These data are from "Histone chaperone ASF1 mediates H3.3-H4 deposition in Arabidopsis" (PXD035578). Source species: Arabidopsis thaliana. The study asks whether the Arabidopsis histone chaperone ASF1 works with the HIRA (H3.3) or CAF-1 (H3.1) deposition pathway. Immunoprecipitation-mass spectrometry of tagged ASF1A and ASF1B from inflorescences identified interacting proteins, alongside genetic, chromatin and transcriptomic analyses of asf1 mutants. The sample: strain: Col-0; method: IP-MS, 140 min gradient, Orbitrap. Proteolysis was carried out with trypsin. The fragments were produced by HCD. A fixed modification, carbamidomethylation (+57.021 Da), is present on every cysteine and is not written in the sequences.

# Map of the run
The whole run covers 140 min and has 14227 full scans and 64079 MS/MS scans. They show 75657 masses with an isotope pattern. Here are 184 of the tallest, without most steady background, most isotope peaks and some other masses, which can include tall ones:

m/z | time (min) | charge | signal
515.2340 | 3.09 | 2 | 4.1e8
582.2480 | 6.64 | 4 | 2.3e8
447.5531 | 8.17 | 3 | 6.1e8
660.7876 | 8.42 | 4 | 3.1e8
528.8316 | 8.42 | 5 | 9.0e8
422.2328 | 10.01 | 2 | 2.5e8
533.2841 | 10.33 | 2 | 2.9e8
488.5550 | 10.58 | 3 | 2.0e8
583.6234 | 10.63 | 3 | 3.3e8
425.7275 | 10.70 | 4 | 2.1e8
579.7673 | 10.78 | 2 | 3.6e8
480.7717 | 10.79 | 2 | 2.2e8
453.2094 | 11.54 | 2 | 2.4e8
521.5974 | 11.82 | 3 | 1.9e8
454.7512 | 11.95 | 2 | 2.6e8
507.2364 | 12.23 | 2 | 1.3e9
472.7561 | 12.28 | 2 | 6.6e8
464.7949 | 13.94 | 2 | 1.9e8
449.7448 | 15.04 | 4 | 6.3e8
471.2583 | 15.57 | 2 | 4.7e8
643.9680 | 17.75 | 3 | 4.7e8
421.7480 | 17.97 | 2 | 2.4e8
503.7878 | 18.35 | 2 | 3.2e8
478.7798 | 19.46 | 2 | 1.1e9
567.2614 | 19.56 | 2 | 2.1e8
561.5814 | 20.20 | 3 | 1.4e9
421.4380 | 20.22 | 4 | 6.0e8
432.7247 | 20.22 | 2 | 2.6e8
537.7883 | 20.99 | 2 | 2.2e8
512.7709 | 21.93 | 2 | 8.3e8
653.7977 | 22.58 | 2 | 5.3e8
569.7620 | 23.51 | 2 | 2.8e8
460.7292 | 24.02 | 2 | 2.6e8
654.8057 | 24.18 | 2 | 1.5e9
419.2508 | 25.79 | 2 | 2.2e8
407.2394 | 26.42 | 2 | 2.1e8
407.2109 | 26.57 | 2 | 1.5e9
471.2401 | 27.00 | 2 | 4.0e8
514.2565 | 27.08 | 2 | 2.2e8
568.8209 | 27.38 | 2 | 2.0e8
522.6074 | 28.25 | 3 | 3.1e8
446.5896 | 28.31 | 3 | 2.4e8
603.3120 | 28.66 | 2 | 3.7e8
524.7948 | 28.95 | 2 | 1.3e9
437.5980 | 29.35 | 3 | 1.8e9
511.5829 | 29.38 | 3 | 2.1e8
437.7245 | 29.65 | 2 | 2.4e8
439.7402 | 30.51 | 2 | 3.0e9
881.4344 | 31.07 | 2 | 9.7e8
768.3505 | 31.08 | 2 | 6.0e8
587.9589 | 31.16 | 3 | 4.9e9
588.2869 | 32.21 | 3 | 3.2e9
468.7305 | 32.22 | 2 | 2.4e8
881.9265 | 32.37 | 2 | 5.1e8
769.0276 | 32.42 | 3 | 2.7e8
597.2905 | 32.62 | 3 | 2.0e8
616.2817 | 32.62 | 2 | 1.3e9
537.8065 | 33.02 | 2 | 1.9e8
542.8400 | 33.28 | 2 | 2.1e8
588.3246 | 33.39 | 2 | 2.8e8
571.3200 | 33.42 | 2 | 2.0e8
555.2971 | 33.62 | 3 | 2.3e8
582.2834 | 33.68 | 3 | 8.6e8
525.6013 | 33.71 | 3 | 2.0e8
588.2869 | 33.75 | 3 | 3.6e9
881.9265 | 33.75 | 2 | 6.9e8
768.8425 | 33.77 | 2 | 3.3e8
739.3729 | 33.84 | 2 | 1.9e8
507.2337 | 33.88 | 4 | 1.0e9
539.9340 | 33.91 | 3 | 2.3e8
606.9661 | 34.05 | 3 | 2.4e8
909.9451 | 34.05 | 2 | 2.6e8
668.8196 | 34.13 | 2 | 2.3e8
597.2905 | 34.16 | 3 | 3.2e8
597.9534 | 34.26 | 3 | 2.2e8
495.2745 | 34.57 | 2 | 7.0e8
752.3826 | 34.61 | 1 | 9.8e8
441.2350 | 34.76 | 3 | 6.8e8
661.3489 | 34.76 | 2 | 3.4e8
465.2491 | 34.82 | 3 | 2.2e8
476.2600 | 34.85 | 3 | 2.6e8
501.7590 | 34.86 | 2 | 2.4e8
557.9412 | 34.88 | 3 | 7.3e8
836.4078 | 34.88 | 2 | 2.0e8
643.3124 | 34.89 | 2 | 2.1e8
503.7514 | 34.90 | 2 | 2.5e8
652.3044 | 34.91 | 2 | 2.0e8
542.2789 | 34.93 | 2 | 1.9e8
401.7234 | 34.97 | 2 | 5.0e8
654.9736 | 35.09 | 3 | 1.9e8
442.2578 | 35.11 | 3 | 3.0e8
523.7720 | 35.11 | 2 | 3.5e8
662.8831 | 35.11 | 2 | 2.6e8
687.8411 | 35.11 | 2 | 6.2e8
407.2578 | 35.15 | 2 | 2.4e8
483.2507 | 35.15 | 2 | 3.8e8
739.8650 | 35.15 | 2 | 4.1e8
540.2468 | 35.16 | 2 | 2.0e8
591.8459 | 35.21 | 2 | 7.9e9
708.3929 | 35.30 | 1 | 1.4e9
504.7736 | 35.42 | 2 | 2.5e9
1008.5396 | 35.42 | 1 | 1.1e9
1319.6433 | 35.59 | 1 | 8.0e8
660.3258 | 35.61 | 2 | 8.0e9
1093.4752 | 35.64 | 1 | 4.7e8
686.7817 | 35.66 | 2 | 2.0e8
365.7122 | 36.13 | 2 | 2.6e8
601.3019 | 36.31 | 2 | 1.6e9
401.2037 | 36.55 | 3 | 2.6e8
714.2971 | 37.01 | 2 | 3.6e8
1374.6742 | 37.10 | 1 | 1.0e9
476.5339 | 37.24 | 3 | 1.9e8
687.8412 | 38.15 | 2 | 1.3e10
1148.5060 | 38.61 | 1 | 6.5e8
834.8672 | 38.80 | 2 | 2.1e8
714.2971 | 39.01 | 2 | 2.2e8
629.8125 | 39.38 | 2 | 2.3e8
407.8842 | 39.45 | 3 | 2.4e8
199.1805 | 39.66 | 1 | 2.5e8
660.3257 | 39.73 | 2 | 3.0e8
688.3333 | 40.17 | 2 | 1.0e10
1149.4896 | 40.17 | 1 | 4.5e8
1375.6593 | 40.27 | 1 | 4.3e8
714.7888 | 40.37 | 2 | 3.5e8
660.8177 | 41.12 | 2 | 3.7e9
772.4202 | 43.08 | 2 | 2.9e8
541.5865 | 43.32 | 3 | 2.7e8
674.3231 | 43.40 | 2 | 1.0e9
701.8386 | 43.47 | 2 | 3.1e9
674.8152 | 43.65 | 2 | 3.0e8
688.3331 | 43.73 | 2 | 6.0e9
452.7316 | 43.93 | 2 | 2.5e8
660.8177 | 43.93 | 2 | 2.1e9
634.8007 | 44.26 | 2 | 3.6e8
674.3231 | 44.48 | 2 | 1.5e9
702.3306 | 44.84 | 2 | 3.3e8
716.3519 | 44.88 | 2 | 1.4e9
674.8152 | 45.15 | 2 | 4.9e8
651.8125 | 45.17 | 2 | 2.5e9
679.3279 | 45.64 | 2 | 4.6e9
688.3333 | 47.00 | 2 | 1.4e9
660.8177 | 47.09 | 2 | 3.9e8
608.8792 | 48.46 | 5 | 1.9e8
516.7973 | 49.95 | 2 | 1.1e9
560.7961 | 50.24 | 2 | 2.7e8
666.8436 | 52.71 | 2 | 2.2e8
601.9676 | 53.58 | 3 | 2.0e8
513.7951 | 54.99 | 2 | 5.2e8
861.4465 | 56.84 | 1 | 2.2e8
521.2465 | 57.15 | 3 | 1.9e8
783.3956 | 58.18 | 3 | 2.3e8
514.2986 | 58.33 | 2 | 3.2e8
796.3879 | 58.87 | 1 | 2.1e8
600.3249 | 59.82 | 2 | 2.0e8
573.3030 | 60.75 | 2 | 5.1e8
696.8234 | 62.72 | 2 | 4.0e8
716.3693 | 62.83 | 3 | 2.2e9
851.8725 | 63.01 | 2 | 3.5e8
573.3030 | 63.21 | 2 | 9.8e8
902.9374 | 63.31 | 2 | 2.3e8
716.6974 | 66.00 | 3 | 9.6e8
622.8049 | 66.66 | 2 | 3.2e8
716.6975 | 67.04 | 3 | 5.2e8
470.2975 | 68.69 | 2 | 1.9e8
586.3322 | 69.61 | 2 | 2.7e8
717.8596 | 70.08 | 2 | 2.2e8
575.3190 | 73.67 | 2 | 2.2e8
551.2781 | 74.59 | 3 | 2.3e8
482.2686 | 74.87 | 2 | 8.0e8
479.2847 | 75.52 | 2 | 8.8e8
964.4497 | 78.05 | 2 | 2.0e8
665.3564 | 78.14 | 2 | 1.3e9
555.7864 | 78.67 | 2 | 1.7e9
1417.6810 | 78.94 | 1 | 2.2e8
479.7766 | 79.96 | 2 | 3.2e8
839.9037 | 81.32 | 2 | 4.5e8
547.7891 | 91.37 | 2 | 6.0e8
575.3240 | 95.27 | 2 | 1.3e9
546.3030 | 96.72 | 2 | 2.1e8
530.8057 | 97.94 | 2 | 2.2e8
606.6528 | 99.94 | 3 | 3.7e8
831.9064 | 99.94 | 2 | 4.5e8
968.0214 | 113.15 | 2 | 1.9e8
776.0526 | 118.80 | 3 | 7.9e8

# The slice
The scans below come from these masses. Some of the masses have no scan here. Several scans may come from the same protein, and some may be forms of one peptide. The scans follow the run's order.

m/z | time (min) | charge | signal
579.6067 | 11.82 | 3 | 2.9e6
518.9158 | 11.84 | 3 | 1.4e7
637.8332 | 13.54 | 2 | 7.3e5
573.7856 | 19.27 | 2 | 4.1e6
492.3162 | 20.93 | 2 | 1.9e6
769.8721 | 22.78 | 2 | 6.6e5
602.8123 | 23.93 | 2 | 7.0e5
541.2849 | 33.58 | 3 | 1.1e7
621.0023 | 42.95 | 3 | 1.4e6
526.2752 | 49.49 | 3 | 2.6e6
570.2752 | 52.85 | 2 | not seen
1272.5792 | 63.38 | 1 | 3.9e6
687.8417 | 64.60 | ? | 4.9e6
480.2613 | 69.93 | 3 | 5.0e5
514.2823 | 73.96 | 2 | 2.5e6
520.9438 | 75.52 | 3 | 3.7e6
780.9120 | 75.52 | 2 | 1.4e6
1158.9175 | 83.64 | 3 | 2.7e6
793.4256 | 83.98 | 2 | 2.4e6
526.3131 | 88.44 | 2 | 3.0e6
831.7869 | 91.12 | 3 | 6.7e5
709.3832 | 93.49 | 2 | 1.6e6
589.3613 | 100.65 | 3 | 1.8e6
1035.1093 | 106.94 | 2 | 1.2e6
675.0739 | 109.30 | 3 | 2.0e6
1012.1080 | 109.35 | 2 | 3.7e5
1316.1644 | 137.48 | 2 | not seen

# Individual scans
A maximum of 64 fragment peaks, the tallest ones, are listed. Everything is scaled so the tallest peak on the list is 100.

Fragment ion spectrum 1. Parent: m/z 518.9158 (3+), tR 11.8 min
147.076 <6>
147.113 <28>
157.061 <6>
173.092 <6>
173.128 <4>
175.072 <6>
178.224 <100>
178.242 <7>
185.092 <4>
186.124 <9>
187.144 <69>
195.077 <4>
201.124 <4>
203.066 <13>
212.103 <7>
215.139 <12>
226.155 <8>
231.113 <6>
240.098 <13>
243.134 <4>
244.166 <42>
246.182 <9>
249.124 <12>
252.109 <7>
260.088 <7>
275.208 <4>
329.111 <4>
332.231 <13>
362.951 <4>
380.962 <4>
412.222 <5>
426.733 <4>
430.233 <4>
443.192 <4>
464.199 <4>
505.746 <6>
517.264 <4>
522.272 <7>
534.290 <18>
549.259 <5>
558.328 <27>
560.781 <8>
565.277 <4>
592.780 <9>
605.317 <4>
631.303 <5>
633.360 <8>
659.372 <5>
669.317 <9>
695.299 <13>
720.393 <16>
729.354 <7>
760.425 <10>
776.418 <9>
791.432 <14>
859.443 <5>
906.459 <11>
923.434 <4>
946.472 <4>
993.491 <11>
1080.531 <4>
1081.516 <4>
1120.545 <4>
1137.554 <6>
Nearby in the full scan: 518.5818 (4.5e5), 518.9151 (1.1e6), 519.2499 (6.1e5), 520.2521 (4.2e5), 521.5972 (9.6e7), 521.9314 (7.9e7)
Fragment ions:
y1 147.113
b2-H2O 240.098
y2 246.182
y7 776.418
y11 2+ 592.780
y11-CH4SO 2+ 560.781
y9 2+ 505.746
y10 2+ 549.259
y11-CH4SO 1120.545
y10-CH4SO 2+ 517.264
Possible peptides: {"EQISSSM[Oxidation]GTKDEVK": "strong"}
From: hypothetical protein (AT9943_LOCUS1823, A0A7G2DUH3)

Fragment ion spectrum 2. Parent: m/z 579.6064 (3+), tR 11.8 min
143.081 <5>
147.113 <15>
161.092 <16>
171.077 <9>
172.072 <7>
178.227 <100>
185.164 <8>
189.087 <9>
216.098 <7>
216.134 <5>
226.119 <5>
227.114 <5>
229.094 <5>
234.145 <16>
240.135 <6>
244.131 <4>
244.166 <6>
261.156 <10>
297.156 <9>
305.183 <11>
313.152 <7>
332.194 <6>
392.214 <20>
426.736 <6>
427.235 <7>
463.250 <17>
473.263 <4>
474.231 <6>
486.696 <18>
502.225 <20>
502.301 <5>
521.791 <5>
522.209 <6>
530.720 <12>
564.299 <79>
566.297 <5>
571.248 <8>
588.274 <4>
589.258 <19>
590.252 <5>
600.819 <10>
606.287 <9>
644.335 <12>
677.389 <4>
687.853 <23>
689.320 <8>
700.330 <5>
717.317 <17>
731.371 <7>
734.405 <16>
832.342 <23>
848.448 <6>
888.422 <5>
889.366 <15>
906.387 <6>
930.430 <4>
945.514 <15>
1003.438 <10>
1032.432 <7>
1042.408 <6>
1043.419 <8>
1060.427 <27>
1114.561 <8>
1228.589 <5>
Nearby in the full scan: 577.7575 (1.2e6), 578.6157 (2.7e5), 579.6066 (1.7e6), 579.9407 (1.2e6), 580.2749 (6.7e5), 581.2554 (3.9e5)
Fragment ions:
y6 564.299
b10 1060.427
b7 832.342
b4 502.225
y4 392.214
b5 589.258
b6 717.317
y5 463.250
y2 234.145
y8 734.405
y1 147.113
b8 889.366
b10 2+ 530.720
y3 305.183
a6 689.320
b5-H2O 571.248
a10 1032.432
internal GN 172.072
internal SQ 216.098
b10-NH3 2+ 522.209
a4 474.231
y9 848.448
b2-NH3 227.114
internal GNG 229.094
y2-H2O 216.134
y7 677.389
Possible peptides: {"SREESQDGNGITASASK": "very strong"}
From: DNA-binding protein RHL1 (RHL1, O81242)

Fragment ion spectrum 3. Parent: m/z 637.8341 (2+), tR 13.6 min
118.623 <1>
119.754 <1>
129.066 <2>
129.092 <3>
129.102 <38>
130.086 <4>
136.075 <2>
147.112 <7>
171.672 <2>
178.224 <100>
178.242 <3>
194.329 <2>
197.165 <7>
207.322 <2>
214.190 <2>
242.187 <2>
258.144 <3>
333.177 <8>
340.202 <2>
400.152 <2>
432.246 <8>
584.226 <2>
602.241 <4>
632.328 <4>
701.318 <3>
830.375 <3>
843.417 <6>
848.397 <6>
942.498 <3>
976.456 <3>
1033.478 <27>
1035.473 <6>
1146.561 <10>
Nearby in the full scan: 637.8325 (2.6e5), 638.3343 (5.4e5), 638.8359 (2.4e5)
Fragment ions:
y1-H2O 129.102
y11 1033.478
y12 1146.561
y4 432.246
y3 333.177
y1 147.112
b9 843.417
y8 848.397
y6 632.328
y1-NH3 130.086
b10 942.498
y10 976.456
y2-H2O 258.144
y8-H2O 830.375
b2 242.187
a2 214.190
Possible peptides: {"KIGGASEAEVGEK": "very strong"}
From: Chaperonin CPN60, mitochondrial (CPN60, P29197)

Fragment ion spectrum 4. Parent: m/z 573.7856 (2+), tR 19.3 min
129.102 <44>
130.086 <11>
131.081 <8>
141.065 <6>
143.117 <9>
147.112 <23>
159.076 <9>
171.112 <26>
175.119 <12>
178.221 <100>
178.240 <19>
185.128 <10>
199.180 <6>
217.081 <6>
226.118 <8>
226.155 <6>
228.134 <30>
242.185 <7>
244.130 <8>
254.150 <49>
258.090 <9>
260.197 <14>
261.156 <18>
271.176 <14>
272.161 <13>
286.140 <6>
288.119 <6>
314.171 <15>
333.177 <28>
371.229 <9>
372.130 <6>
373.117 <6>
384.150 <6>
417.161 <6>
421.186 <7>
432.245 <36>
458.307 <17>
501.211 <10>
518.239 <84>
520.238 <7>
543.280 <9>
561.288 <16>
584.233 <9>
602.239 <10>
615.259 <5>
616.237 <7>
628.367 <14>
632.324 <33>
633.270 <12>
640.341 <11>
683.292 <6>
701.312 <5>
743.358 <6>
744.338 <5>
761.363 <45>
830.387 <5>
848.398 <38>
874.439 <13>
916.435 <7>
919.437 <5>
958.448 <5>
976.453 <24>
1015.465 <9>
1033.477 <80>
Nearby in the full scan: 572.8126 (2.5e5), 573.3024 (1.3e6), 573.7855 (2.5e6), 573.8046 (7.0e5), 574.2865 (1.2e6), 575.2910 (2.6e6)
Against scan 3, the neutral mass is about 128.10 Da lighter. The peaks in common include scan 3's y1, y3, y4, y6, y8, y10 and y11.
Fragment ions:
y11 1033.477
y7 761.363
y1-H2O 129.102
y8 848.398
y4 432.245
y6 632.324
b3 228.134
y3 333.177
b2 171.112
y10 976.453
y1 147.112
y5 561.288
y1-NH3 130.086
y5-H2O 543.280
internal AS 159.076
a2 143.117
y11-H2O 1015.465
internal AS-CO 131.081
internal SEAE 417.161
internal EVG 286.140
internal SE 217.081
internal ASE 288.119
y7-H2O 743.358
internal AS-H2O 141.065
y7-NH3 744.338
y8-H2O 830.387
y10-H2O 958.448
y9 919.437
Possible peptides: {"IGGASEAEVGEK": "very strong"}
From: Chaperonin CPN60, mitochondrial (CPN60, P29197)

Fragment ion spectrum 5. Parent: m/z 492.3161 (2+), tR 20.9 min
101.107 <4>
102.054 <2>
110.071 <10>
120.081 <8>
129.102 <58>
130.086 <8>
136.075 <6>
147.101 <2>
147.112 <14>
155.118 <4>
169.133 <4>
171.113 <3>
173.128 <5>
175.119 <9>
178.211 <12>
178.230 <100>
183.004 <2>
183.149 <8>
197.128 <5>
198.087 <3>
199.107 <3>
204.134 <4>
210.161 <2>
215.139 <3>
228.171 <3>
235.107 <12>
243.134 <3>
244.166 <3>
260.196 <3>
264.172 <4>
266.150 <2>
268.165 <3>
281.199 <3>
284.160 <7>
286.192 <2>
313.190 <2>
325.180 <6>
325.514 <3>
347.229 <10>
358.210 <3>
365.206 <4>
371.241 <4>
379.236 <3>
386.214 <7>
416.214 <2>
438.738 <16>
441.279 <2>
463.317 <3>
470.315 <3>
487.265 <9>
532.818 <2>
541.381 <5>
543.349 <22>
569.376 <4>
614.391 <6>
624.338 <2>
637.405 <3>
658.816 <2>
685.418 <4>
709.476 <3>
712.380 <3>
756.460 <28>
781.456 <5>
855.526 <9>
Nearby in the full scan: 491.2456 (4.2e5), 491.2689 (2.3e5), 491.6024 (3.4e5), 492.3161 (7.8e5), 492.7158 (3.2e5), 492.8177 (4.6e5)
Fragment ions:
y1-H2O 129.102
y8 756.460
y5 543.349
y1 147.112
y3 347.229
y9 855.526
y1-NH3 130.086
internal PVS 284.160
y6 614.391
y7 685.418
a1 101.107
b3-H2O 281.199
b7 637.405
b2 228.171
internal APV 268.165
y2 260.196
b5 441.279
internal PVS-H2O 266.150
b2-H2O 210.161
Possible peptides: {"KVAAAPVSIK": "very strong"}
From: Dihydrolipoyllysine-residue acetyltransferase component 5 of pyruvate dehydrogenase complex, chloroplastic (EMB3003, Q9C8P0)

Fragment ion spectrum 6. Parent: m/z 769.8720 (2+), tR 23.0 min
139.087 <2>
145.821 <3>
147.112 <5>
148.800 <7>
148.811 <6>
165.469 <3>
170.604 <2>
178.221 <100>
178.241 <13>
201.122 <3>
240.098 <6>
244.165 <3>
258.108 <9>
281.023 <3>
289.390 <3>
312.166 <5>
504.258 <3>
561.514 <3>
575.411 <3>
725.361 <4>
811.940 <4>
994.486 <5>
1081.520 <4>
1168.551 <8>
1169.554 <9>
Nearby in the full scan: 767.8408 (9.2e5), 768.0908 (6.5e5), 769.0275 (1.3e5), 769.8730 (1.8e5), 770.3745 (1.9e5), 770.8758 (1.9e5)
Fragment ions:
y11 13C 1169.554
b2 258.108
y11 1168.551
b2-H2O 240.098
y9 994.486
y1 147.112
y10 1081.520
Possible peptides: {"EQISSSMGTKDEVK": "strong"}
From: hypothetical protein (AT9943_LOCUS1823, A0A7G2DUH3)

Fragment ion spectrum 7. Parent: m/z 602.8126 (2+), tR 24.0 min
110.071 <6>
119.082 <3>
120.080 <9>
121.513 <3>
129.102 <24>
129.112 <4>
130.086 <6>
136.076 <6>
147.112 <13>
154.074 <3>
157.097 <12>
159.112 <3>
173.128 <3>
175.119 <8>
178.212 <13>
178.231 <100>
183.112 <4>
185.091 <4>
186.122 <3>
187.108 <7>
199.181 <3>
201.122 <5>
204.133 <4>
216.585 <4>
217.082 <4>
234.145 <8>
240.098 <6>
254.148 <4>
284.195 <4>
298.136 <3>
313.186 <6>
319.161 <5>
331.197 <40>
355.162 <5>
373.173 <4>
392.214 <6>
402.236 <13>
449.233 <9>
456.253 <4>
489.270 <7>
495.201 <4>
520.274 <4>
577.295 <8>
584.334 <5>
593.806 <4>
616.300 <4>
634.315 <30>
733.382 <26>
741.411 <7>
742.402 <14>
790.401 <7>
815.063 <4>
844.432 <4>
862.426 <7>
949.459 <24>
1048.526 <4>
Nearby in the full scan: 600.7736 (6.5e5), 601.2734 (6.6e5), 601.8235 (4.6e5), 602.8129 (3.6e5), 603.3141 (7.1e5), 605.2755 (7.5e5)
Fragment ions:
y8 634.315
y9 733.382
y11 949.459
a2 129.102
y1 147.112
b2 157.097
y5 449.233
y7 577.295
y2 234.145
y10 862.426
y4 392.214
y1-NH3 130.086
y12 1048.526
parent-H2O 2+ 593.806
y6 520.274
internal SEVG 373.173
y8-H2O 616.300
Possible peptides: {"GVVSEVGGAGGTSK": "very strong"}
From: hypothetical protein (AT9943_LOCUS13397, A0A7G2EWN5)

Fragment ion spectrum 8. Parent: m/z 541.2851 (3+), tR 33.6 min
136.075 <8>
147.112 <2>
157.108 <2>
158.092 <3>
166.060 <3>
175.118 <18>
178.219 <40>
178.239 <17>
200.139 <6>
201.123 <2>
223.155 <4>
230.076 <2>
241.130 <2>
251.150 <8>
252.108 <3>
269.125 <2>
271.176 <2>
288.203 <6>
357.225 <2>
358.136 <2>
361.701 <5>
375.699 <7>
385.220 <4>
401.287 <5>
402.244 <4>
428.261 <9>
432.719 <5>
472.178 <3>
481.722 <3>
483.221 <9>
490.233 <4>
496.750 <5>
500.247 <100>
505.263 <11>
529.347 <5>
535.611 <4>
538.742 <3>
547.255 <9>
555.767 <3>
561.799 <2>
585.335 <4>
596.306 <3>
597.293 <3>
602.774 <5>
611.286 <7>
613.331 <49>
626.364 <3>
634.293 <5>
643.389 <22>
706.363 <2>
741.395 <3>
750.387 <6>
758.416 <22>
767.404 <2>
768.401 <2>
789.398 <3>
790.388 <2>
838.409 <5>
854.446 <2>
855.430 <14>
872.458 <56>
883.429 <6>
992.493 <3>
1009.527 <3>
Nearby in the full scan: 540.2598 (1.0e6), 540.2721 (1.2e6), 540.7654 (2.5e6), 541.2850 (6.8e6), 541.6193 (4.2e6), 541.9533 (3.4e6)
Fragment ions:
b4 500.247
y7 872.458
b5 613.331
y6 758.416
y5 643.389
y1 175.118
y7-NH3 855.430
y8 2+ 505.263
b4-NH3 483.221
b9 2+ 547.255
internal LH 251.150
b10 2+ 611.286
b6 2+ 375.699
b6 750.387
y2 288.203
b7 2+ 432.719
y8-NH3 2+ 496.750
y4 529.347
y3 401.287
b10-NH3 2+ 602.774
b8 2+ 490.233
parent-NH3 3+ 535.611
b3 385.220
internal LH-CO 223.155
a5 585.335
y5-NH3 626.364
y1-NH3 158.092
b9-NH3 2+ 538.742
y8-NH3 992.493
b5-NH3 596.306
b8-NH3 2+ 481.722
internal HN 252.108
internal NDNQ 472.178
y6-NH3 741.395
internal DNQ 358.136
y2-NH3 271.176
y7-H2O 854.446
internal ND 230.076
y9 2+ 561.799
y1-H2O 157.108
a3 357.225
b2-NH3 269.125
Possible peptides: {"REVDLHNDNQILR": "very strong"}
From: Floral homeotic protein AGAMOUS (AG, P17839)

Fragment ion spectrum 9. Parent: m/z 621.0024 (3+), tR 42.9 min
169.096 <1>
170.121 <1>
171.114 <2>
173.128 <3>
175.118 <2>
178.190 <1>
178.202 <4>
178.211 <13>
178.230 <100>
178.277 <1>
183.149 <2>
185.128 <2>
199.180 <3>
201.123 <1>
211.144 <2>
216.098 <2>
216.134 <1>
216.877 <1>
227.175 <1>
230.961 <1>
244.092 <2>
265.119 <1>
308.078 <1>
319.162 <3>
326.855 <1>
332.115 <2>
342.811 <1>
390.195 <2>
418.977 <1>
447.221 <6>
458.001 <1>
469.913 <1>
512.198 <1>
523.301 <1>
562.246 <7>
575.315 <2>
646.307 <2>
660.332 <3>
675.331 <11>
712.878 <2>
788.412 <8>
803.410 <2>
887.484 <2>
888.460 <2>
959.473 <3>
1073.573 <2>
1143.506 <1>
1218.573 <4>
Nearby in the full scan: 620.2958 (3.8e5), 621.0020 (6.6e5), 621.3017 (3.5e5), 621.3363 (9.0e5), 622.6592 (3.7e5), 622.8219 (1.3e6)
Fragment ions:
y7 675.331
y8 788.412
y6 562.246
y5 447.221
y12 1218.573
y3 319.162
y9 887.484
internal DGA 244.092
b10 1073.573
b2-NH3 211.144
y4 390.195
Possible peptides: {"KVTVSKDDTVILDGAGDK": "strong"}
From: Chaperonin CPN60, mitochondrial (CPN60, P29197)

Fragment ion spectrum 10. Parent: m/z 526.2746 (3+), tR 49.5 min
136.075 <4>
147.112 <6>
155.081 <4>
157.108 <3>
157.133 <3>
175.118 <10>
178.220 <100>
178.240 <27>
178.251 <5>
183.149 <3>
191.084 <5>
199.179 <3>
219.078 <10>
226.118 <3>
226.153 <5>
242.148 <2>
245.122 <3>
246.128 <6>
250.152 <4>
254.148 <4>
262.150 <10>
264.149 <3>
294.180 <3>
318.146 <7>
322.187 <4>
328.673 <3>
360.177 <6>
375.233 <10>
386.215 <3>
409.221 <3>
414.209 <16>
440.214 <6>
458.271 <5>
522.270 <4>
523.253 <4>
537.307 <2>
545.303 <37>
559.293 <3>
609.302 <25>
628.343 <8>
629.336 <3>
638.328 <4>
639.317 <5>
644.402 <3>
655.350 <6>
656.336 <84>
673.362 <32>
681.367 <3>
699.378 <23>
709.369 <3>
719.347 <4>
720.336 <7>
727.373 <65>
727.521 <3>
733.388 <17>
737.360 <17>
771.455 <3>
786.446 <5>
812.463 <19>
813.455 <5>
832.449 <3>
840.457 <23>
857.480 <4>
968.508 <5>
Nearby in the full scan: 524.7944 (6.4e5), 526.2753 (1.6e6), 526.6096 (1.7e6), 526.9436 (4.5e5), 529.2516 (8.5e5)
Fragment ions:
b5 656.336
b6 727.373
y5-CH4SO 545.303
y6-CH4SO 673.362
y5 609.302
a6 699.378
b7 840.457
a7 812.463
y6 737.360
b3 414.209
y2 262.150
y1 175.118
y3 375.233
a5 628.343
y6-NH3 720.336
y6-H2O 2+ 360.177
y4-CH4SO 458.271
b8 968.508
y7-CH4SO 786.446
y8-CH4SO 857.480
y6-H2O 719.347
b5-H2O 638.328
y4 522.270
b5 2+ 328.673
a3 386.215
b4 2+ 264.149
y1-H2O 157.108
y2-NH3 245.122
internal LQ 242.148
Possible peptides: {"RQEIEALQSM[Oxidation]ISR": "very strong"}
From: hypothetical protein (AT9943_LOCUS1823, A0A7G2DUH3)

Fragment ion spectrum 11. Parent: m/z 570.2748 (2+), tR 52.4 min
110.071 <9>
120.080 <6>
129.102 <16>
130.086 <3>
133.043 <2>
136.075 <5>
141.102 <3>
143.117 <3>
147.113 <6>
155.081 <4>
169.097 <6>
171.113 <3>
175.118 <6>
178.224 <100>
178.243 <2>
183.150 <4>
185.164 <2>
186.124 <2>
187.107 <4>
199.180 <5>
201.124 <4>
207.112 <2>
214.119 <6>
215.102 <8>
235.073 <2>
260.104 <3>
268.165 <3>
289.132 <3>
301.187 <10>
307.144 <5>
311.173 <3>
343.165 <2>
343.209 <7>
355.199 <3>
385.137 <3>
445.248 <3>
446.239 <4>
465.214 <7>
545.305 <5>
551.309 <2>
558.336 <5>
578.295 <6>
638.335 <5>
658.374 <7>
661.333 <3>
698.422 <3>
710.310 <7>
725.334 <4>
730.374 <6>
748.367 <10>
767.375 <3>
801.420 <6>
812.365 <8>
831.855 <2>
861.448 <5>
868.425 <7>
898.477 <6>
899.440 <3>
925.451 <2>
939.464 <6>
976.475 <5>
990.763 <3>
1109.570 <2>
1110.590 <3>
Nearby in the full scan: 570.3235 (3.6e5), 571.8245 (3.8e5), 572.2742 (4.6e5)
Fragment ions:
y1-H2O 129.102
y7-CH4SO 748.367
b2 215.102
y7 812.365
y4 465.214
y5 578.295
y1 147.113
y2 307.144
y8-CH4SO 861.448
y9-CH4SO 976.475
a2 187.107
y6 725.334
y1-NH3 130.086
y6-CH4SO 661.333
y2-H2O 289.132
y8 925.451
immonium C(cam) 133.043
Possible peptides: {"VDLSM[Oxidation]LGTCK": "strong"}
From: Chaperonin CPN60, mitochondrial (CPN60, P29197)

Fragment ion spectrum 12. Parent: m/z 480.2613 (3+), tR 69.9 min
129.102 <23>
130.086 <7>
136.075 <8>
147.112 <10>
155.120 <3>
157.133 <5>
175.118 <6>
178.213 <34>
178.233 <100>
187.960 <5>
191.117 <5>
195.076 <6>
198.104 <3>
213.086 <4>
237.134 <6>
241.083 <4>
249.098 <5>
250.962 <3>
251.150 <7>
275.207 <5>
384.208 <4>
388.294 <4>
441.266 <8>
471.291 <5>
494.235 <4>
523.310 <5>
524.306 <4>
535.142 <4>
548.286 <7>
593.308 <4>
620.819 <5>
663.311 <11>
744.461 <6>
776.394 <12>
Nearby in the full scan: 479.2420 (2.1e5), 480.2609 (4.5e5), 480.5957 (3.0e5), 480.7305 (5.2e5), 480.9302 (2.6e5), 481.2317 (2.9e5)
Fragment ions:
y1-H2O 129.102
y1 147.112
y7 2+ 441.266
y1-NH3 130.086
y6 744.461
y2 275.207
y3 388.294
a2 213.086
b2 241.083
Possible peptides: {"[Gln->pyro-Glu]-QEAFVHLQDLKK": "strong"}
From: hypothetical protein (AT9943_LOCUS1823, A0A7G2DUH3)

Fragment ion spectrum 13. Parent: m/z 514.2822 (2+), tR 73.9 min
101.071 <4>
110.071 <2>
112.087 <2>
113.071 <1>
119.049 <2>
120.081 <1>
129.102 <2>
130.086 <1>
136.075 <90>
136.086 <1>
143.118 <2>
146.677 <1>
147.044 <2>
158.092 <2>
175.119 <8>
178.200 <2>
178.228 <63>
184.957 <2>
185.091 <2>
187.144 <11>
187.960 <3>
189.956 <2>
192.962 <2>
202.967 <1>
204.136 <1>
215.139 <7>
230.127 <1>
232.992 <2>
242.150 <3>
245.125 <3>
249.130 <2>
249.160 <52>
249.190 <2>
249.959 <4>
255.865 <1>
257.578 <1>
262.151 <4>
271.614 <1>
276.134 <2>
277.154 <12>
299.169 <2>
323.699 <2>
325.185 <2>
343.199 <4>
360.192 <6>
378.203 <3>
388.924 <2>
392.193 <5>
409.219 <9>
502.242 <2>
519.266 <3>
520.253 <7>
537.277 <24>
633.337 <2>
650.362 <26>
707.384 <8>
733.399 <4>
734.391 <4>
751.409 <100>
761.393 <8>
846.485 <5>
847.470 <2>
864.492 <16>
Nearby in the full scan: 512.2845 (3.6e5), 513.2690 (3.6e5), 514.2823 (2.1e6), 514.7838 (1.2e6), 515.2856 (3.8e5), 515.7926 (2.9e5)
Fragment ions:
y6 751.409
immonium Y 136.075
a2 249.160
y5 650.362
y4 537.277
y7 864.492
b2 277.154
internal LT-CO 187.144
y3 409.219
y1 175.119
internal LT 215.139
y4-NH3 520.253
b3-H2O 360.192
y3-NH3 392.193
y7-H2O 846.485
y2 262.151
y6-H2O 733.399
immonium Q 101.071
internal TLQ 343.199
b3 378.203
y4-H2O 519.266
internal LQ 242.150
y2-NH3 245.125
internal QF 276.134
y1-NH3 158.092
y7-NH3 847.470
immonium R-NH3 112.087
y5-NH3 633.337
internal TLQ-H2O 325.185
immonium F 120.081
Possible peptides: {"YLTLQFSR": "very strong"}
From: DNA-binding protein RHL1 (RHL1, O81242)

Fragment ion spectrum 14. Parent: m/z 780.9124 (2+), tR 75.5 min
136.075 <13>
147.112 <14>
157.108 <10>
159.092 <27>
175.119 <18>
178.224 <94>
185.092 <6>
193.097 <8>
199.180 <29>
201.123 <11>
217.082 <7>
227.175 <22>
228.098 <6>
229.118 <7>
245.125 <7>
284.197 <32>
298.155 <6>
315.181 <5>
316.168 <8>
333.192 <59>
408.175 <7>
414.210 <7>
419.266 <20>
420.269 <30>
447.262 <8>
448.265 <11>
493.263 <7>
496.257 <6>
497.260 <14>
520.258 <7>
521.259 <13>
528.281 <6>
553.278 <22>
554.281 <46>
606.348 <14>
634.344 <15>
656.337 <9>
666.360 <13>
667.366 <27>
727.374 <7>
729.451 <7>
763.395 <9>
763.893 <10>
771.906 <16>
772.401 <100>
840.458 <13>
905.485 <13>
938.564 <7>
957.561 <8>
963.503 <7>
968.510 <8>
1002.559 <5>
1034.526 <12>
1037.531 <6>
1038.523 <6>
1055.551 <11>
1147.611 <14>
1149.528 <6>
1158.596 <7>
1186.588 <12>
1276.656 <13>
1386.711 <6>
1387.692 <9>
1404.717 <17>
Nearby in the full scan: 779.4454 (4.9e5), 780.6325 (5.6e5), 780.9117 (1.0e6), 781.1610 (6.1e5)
Compared with scan 10, the neutral mass is about 15.99 Da lighter. Shared peaks include scan 10's b3, b5, b6, b7, b8 and y1.
Fragment ions:
parent-NH3 2+ 772.401
y1 175.119
y12 1404.717
parent-H2O 2+ 771.906
y10 1147.611
y8 905.485
y11 1276.656
b7 840.458
b10 1186.588
y9 1034.526
b9 1055.551
y1-H2O 157.108
b5 656.337
y12-NH3 1387.692
b8 968.510
y2-NH3 245.125
b3 414.210
b6 727.374
a10 1158.596
b9-NH3 1038.523
b9 2+ 528.281
b9-H2O 1037.531
b12 1386.711
Possible peptides: {"RQEIEALQSMISR": "very strong"}
From: hypothetical protein (AT9943_LOCUS1823, A0A7G2DUH3)

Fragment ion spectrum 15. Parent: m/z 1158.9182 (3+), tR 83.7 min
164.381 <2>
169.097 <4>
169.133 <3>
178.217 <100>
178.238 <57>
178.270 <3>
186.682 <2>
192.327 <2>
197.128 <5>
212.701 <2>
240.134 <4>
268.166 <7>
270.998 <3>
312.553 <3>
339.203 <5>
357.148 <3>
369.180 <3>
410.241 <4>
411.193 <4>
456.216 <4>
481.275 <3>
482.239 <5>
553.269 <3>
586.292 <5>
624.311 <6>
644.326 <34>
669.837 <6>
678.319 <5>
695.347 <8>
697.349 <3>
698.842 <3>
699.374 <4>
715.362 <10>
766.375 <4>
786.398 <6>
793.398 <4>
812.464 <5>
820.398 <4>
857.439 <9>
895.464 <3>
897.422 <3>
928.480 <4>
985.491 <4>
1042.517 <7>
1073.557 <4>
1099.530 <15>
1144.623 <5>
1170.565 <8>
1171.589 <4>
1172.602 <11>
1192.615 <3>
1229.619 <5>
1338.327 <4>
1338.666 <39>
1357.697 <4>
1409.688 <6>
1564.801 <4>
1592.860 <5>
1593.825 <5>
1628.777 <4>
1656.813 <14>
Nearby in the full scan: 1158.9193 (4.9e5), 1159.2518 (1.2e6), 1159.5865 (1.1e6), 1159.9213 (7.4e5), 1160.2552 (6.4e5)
Fragment ions:
y16 1338.666
y6 644.326
y13 1099.530
b18 1656.813
b10 1172.602
y7 715.362
y9 857.439
y14 1170.565
y12 1042.517
internal APV 268.166
y16 2+ 669.837
y17 1409.688
y8 786.398
b7 812.464
y38-H2O 2+ 1593.825
a10 1144.623
internal APVA 339.203
b11 1229.619
b5 586.292
internal PV 197.128
y10 928.480
internal AP 169.097
b6 699.374
internal PVAAA 410.241
y11 985.491
internal AAP 240.134
b9 1073.557
b18-NH3 2+ 820.398
b13 1357.697
b17 2+ 793.398
y31-H2O 2+ 1192.615
internal PAAE 369.180
y7-H2O 697.349
internal PV-CO 169.133
b14-H2O 2+ 698.842
internal PVAAAA 481.275
Possible peptides: {"RNVTDLIM[Oxidation]NVGAGGGGGAPVAAAAPAAGGGAAAAPAAEEK": "very strong"}
From: Large ribosomal subunit protein P1w (RPP1A, Q8LCW9)

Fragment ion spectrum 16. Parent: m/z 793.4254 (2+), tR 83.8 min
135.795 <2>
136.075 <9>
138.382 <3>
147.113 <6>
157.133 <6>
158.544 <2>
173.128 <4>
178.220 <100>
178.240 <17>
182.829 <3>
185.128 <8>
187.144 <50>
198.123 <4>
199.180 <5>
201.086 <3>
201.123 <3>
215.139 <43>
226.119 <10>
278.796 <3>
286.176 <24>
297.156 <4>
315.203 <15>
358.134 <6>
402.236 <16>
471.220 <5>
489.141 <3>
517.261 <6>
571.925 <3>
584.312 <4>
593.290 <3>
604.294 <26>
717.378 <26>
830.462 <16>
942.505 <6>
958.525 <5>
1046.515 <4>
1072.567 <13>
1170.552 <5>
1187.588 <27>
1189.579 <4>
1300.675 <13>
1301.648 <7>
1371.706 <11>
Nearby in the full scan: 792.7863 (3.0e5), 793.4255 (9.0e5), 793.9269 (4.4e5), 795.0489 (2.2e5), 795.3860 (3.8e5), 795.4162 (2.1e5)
Fragment ions:
a2 187.144
b2 215.139
y11 1187.588
y7 717.378
y6 604.294
b3 286.176
y4 402.236
y8 830.462
y3 315.203
y10 1072.567
y12 1300.675
y13 1371.706
internal LA 185.128
internal DNQ 358.134
y5 517.261
y1 147.113
internal LA-CO 157.133
y9 958.525
internal LDNQ 471.220
y2-NH3 201.123
Possible peptides: {"TLALDNQLLSDSPAK": "very strong"}
From: DNA-binding protein RHL1 (RHL1, O81242)

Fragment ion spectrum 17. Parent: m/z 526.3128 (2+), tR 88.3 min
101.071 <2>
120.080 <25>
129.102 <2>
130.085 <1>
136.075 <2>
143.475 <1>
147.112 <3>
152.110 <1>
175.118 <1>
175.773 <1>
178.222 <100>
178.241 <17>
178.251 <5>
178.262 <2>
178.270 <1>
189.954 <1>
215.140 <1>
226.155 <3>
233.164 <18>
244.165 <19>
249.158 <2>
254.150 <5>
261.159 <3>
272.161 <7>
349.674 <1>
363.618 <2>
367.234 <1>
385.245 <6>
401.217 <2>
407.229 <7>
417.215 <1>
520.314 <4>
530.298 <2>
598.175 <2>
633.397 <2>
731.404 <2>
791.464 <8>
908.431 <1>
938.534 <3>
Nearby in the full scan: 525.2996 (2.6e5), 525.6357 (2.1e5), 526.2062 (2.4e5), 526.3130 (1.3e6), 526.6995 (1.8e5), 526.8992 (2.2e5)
Fragment ions:
immonium F 120.080
y2 244.165
a2 233.164
y7 791.464
y3 407.229
internal GTI 272.161
internal GTIL 385.245
internal GTI-H2O 254.150
y4 520.314
y1 147.112
y2-H2O 226.155
y8 938.534
b2 261.159
b4-H2O 401.217
y1-H2O 129.102
immonium Y 136.075
y5 633.397
y1-NH3 130.085
Possible peptides: {"LFGTILYPK": "very strong"}
From: DNA-binding protein RHL1 (RHL1, O81242)

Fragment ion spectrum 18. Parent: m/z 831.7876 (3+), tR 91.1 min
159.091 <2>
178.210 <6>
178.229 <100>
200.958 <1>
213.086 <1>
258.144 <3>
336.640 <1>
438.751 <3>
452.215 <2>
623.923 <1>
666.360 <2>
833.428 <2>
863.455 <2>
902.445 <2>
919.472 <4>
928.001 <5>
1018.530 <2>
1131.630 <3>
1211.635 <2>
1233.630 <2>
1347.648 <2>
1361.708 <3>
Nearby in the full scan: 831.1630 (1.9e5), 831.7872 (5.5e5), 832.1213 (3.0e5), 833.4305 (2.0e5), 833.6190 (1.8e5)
Fragment ions:
y17 2+ 928.001
y8 919.472
y10 1131.630
y2-H2O 258.144
y12 1361.708
y22 2+ 1211.635
y8-NH3 902.445
y9 1018.530
Possible peptides: {"AVKPDQPPSIVTELVSGKEEIEK": "strong"}
From: hypothetical protein (AT9943_LOCUS1823, A0A7G2DUH3)

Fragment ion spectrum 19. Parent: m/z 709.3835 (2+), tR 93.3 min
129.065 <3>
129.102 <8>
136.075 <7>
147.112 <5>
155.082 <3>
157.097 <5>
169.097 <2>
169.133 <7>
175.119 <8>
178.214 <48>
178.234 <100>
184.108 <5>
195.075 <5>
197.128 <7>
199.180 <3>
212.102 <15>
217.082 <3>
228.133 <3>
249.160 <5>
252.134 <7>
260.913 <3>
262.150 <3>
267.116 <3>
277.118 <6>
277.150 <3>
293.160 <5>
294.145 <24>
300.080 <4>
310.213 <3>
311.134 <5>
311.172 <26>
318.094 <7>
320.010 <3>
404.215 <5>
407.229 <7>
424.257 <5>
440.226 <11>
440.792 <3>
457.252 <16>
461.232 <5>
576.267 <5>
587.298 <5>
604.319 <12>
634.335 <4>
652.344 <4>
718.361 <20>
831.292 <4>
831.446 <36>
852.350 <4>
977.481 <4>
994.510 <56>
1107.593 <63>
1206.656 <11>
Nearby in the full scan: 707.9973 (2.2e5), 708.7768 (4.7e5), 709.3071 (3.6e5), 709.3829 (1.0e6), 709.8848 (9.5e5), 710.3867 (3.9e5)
Fragment ions:
y9 1107.593
y8 994.510
y7 831.446
b3 311.172
b3-NH3 294.145
y6 718.361
y4 457.252
b2 212.102
y5 604.319
y10 1206.656
y4-NH3 440.226
y1 175.119
internal PV-CO 169.133
internal PV 197.128
immonium Y 136.075
b4-NH3 407.229
b3-H2O 293.160
b4 424.257
a2 184.108
y5-NH3 587.298
b2-NH3 195.075
y8-NH3 977.481
internal PVL 310.213
internal LN 228.133
Possible peptides: {"NPVLYLNFPQGR": "very strong"}
From: DNA-binding protein RHL1 (RHL1, O81242)

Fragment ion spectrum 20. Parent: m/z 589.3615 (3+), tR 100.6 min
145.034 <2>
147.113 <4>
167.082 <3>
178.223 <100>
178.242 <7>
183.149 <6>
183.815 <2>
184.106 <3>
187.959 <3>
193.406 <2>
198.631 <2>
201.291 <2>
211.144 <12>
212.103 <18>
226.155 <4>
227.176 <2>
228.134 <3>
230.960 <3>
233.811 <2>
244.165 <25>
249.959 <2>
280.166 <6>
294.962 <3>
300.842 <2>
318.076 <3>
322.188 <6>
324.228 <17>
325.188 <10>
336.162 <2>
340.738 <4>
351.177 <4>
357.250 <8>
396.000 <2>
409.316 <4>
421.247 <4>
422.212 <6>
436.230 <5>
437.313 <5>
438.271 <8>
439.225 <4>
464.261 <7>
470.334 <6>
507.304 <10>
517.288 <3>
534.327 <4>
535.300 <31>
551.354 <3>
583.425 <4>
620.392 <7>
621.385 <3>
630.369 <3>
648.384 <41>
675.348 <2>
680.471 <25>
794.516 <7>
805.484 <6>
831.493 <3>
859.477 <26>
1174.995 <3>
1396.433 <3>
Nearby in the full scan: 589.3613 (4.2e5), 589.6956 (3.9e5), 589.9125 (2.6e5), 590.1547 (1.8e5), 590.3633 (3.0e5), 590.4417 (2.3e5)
Fragment ions:
b7 648.384
b6 535.300
b9 859.477
y6 680.471
y2 244.165
internal PIL 324.228
internal LPN 325.188
a6 507.304
internal LPNI 438.271
y3 357.250
y7 794.516
a7 620.392
b3 322.188
y4 470.334
internal PILL 437.313
b5 436.230
internal HGGV 351.177
y2-H2O 226.155
y1 147.113
y6 2+ 340.738
y5 583.425
b7-H2O 630.369
b6-H2O 517.288
Possible peptides: {"IAHGGVLPNINPILLPK": "very strong"}
From: Probable histone H2A.4 (At5g02560, Q9LZ46)

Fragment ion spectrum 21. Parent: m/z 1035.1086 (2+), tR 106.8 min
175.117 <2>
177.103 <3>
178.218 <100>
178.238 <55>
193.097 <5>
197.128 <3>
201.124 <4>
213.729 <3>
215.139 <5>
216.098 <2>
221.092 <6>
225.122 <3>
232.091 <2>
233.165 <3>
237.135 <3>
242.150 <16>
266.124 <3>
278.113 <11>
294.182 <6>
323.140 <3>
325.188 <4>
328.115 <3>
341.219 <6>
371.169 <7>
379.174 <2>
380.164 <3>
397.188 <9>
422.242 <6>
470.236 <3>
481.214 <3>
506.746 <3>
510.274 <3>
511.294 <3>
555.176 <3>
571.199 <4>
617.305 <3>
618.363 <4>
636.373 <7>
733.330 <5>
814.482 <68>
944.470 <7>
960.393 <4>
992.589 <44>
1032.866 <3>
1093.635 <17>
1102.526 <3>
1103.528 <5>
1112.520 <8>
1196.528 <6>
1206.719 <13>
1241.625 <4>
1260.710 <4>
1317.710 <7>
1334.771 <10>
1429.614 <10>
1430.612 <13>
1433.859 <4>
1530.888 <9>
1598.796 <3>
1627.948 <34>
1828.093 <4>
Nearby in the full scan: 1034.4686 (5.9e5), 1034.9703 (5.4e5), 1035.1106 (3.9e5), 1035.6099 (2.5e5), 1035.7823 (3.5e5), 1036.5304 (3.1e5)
Fragment ions:
y15 2+ 814.482
y9 992.589
y15 1627.948
y10 1093.635
b2 242.150
y11 1206.719
y12 1334.771
y14 1530.888
b6 636.373
internal PPV 294.182
internal PPVQ 422.242
b3 341.219
internal LT 215.139
y13 1433.859
b6-H2O 618.363
y17 1828.093
internal VT 201.124
internal PVQ 325.188
b2-NH3 225.122
internal PV 197.128
y1 175.117
Possible peptides: {"IQVTPPVQLTPPVQVTPVR": "very strong"}
From: DNA-binding protein RHL1 (RHL1, O81242)

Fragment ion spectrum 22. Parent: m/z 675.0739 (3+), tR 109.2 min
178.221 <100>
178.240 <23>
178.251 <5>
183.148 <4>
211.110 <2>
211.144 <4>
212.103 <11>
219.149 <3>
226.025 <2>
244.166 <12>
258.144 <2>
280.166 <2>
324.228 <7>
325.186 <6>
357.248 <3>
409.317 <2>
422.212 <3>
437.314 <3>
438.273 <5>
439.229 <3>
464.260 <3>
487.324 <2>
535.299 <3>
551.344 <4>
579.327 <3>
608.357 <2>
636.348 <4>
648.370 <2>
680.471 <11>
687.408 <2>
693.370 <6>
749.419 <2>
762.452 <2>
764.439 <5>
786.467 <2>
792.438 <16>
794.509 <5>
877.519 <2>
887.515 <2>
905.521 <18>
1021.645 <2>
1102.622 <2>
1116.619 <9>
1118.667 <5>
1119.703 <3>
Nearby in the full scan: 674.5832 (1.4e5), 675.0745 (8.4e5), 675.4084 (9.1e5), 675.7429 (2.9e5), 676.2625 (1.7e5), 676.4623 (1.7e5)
Compared with scan 20, the neutral mass is about 257.14 Da heavier. Recurring here: that scan's y2, y3, y6 and y7. Shifted by that mass: that scan's b3 to 579.327 (b6 here), b5 to 693.370 (b8 here), b6 to 792.438 (b9 here), b7 to 905.521 (b10 here), b9 to 1116.619 (b12 here).
Fragment ions:
b10 905.521
b9 792.438
y2 244.166
y6 680.471
b12 1116.619
internal PIL 324.228
internal LPN 325.186
b8 693.370
y7 794.509
internal LPNI 438.273
a9 764.439
y10-NH3 2+ 551.344
b7 636.348
y3 357.248
b6 579.327
internal PILL 437.314
internal PNIN 439.229
y9 1021.645
b10-H2O 887.515
b3 258.144
Possible peptides: {"GVTIAHGGVLPNINPILLPK": "very strong"}
From: Probable histone H2A.4 (At5g02560, Q9LZ46)

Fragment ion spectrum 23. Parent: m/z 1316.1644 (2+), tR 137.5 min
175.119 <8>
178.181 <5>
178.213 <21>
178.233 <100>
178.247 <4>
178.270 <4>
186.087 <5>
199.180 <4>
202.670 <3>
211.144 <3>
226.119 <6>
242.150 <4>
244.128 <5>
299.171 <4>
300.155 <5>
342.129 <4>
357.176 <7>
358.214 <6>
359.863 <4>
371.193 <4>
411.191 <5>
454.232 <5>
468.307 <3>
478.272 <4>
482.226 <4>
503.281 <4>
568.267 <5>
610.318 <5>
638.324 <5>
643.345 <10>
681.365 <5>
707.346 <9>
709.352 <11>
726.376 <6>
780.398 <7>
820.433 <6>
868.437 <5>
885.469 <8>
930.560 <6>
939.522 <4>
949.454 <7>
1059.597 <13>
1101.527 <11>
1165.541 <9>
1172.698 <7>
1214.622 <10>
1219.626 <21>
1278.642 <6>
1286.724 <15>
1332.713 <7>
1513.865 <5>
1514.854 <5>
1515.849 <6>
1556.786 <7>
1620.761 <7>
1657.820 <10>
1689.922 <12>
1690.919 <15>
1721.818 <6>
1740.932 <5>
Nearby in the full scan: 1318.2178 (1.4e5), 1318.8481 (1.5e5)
Fragment ions:
b7-NH3 709.352
y16-CH4SO 1657.820
y23-H2O 2+ 1214.622
y6 707.346
y10 1165.541
y8-CH4SO 885.469
y15-CH4SO 1556.786
b8-NH3 780.398
internal LQD 357.176
y8 949.454
y15 1620.761
y16 1721.818
b7 726.376
y7 820.433
y11 1278.642
b6-NH3 638.324
b2 186.087
internal DLA 300.155
y4 503.281
internal DLAA 371.193
b3 299.171
Possible peptides: {"ANLQDLAALTGGEVITDELGM[Oxidation]NLEK": "strong"}
From: Chaperonin CPN60, mitochondrial (CPN60, P29197)

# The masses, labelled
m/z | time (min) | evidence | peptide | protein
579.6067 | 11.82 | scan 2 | SREESQDGNGITASASK | RHL1
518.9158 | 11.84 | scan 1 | EQISSSM[Oxidation]GTKDEVK | hypothetical protein (A0A7G2DUH3)
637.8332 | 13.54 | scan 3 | KIGGASEAEVGEK | CPN60
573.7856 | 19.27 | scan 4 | IGGASEAEVGEK | CPN60
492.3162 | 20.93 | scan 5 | KVAAAPVSIK | EMB3003
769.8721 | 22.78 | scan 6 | EQISSSMGTKDEVK | hypothetical protein (A0A7G2DUH3)
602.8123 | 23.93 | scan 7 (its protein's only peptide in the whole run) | GVVSEVGGAGGTSK | hypothetical protein (A0A7G2EWN5) (rests on one peptide)
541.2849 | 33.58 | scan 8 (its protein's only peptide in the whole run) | REVDLHNDNQILR | AG (rests on one peptide)
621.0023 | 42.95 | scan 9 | KVTVSKDDTVILDGAGDK | CPN60
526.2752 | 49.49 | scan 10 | RQEIEALQSM[Oxidation]ISR | hypothetical protein (A0A7G2DUH3)
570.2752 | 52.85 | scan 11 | VDLSM[Oxidation]LGTCK | CPN60
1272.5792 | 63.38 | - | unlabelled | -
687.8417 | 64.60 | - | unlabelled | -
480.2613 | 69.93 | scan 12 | [Gln->pyro-Glu]-QEAFVHLQDLKK | hypothetical protein (A0A7G2DUH3)
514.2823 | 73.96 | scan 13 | YLTLQFSR | RHL1
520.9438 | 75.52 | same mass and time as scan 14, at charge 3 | RQEIEALQSMISR | hypothetical protein (A0A7G2DUH3)
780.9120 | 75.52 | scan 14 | RQEIEALQSMISR | hypothetical protein (A0A7G2DUH3)
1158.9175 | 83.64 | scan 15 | RNVTDLIM[Oxidation]NVGAGGGGGAPVAAAAPAAGGGAAAAPAAEEK | RPP1A
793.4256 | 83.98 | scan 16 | TLALDNQLLSDSPAK | RHL1
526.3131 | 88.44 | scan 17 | LFGTILYPK | RHL1
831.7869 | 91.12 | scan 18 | AVKPDQPPSIVTELVSGKEEIEK | hypothetical protein (A0A7G2DUH3)
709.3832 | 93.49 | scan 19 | NPVLYLNFPQGR | RHL1
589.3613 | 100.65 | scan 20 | IAHGGVLPNINPILLPK | At5g02560
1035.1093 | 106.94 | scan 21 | IQVTPPVQLTPPVQVTPVR | RHL1
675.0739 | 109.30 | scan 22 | GVTIAHGGVLPNINPILLPK | At5g02560
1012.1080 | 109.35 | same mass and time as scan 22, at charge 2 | GVTIAHGGVLPNINPILLPK | At5g02560
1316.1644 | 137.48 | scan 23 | ANLQDLAALTGGEVITDELGM[Oxidation]NLEK | CPN60

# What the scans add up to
- Scans 1, 6, 10, 12, 14 and 18: 4 peptides of hypothetical protein (AT9943_LOCUS1823, A0A7G2DUH3). These scans cover residues 855-867, 913-926, 989-1000 and 1145-1167 of its 1371 residues.
- Scans 2, 13, 16, 17, 19 and 21: 6 peptides of DNA-binding protein RHL1 (RHL1, O81242). These scans cover residues 30-44, 99-110, 113-121, 124-131, 229-247 and 292-308 of its 355 residues.
- Scans 3, 4, 9, 11 and 23: 5 peptides of Chaperonin CPN60, mitochondrial (CPN60, P29197). These scans cover residues 317-369 and 410-422 of its 577 residues.
- Scans 20 and 22: 2 peptides of Probable histone H2A.4 (At5g02560, Q9LZ46). These scans cover residues 109-128 of its 153 residues.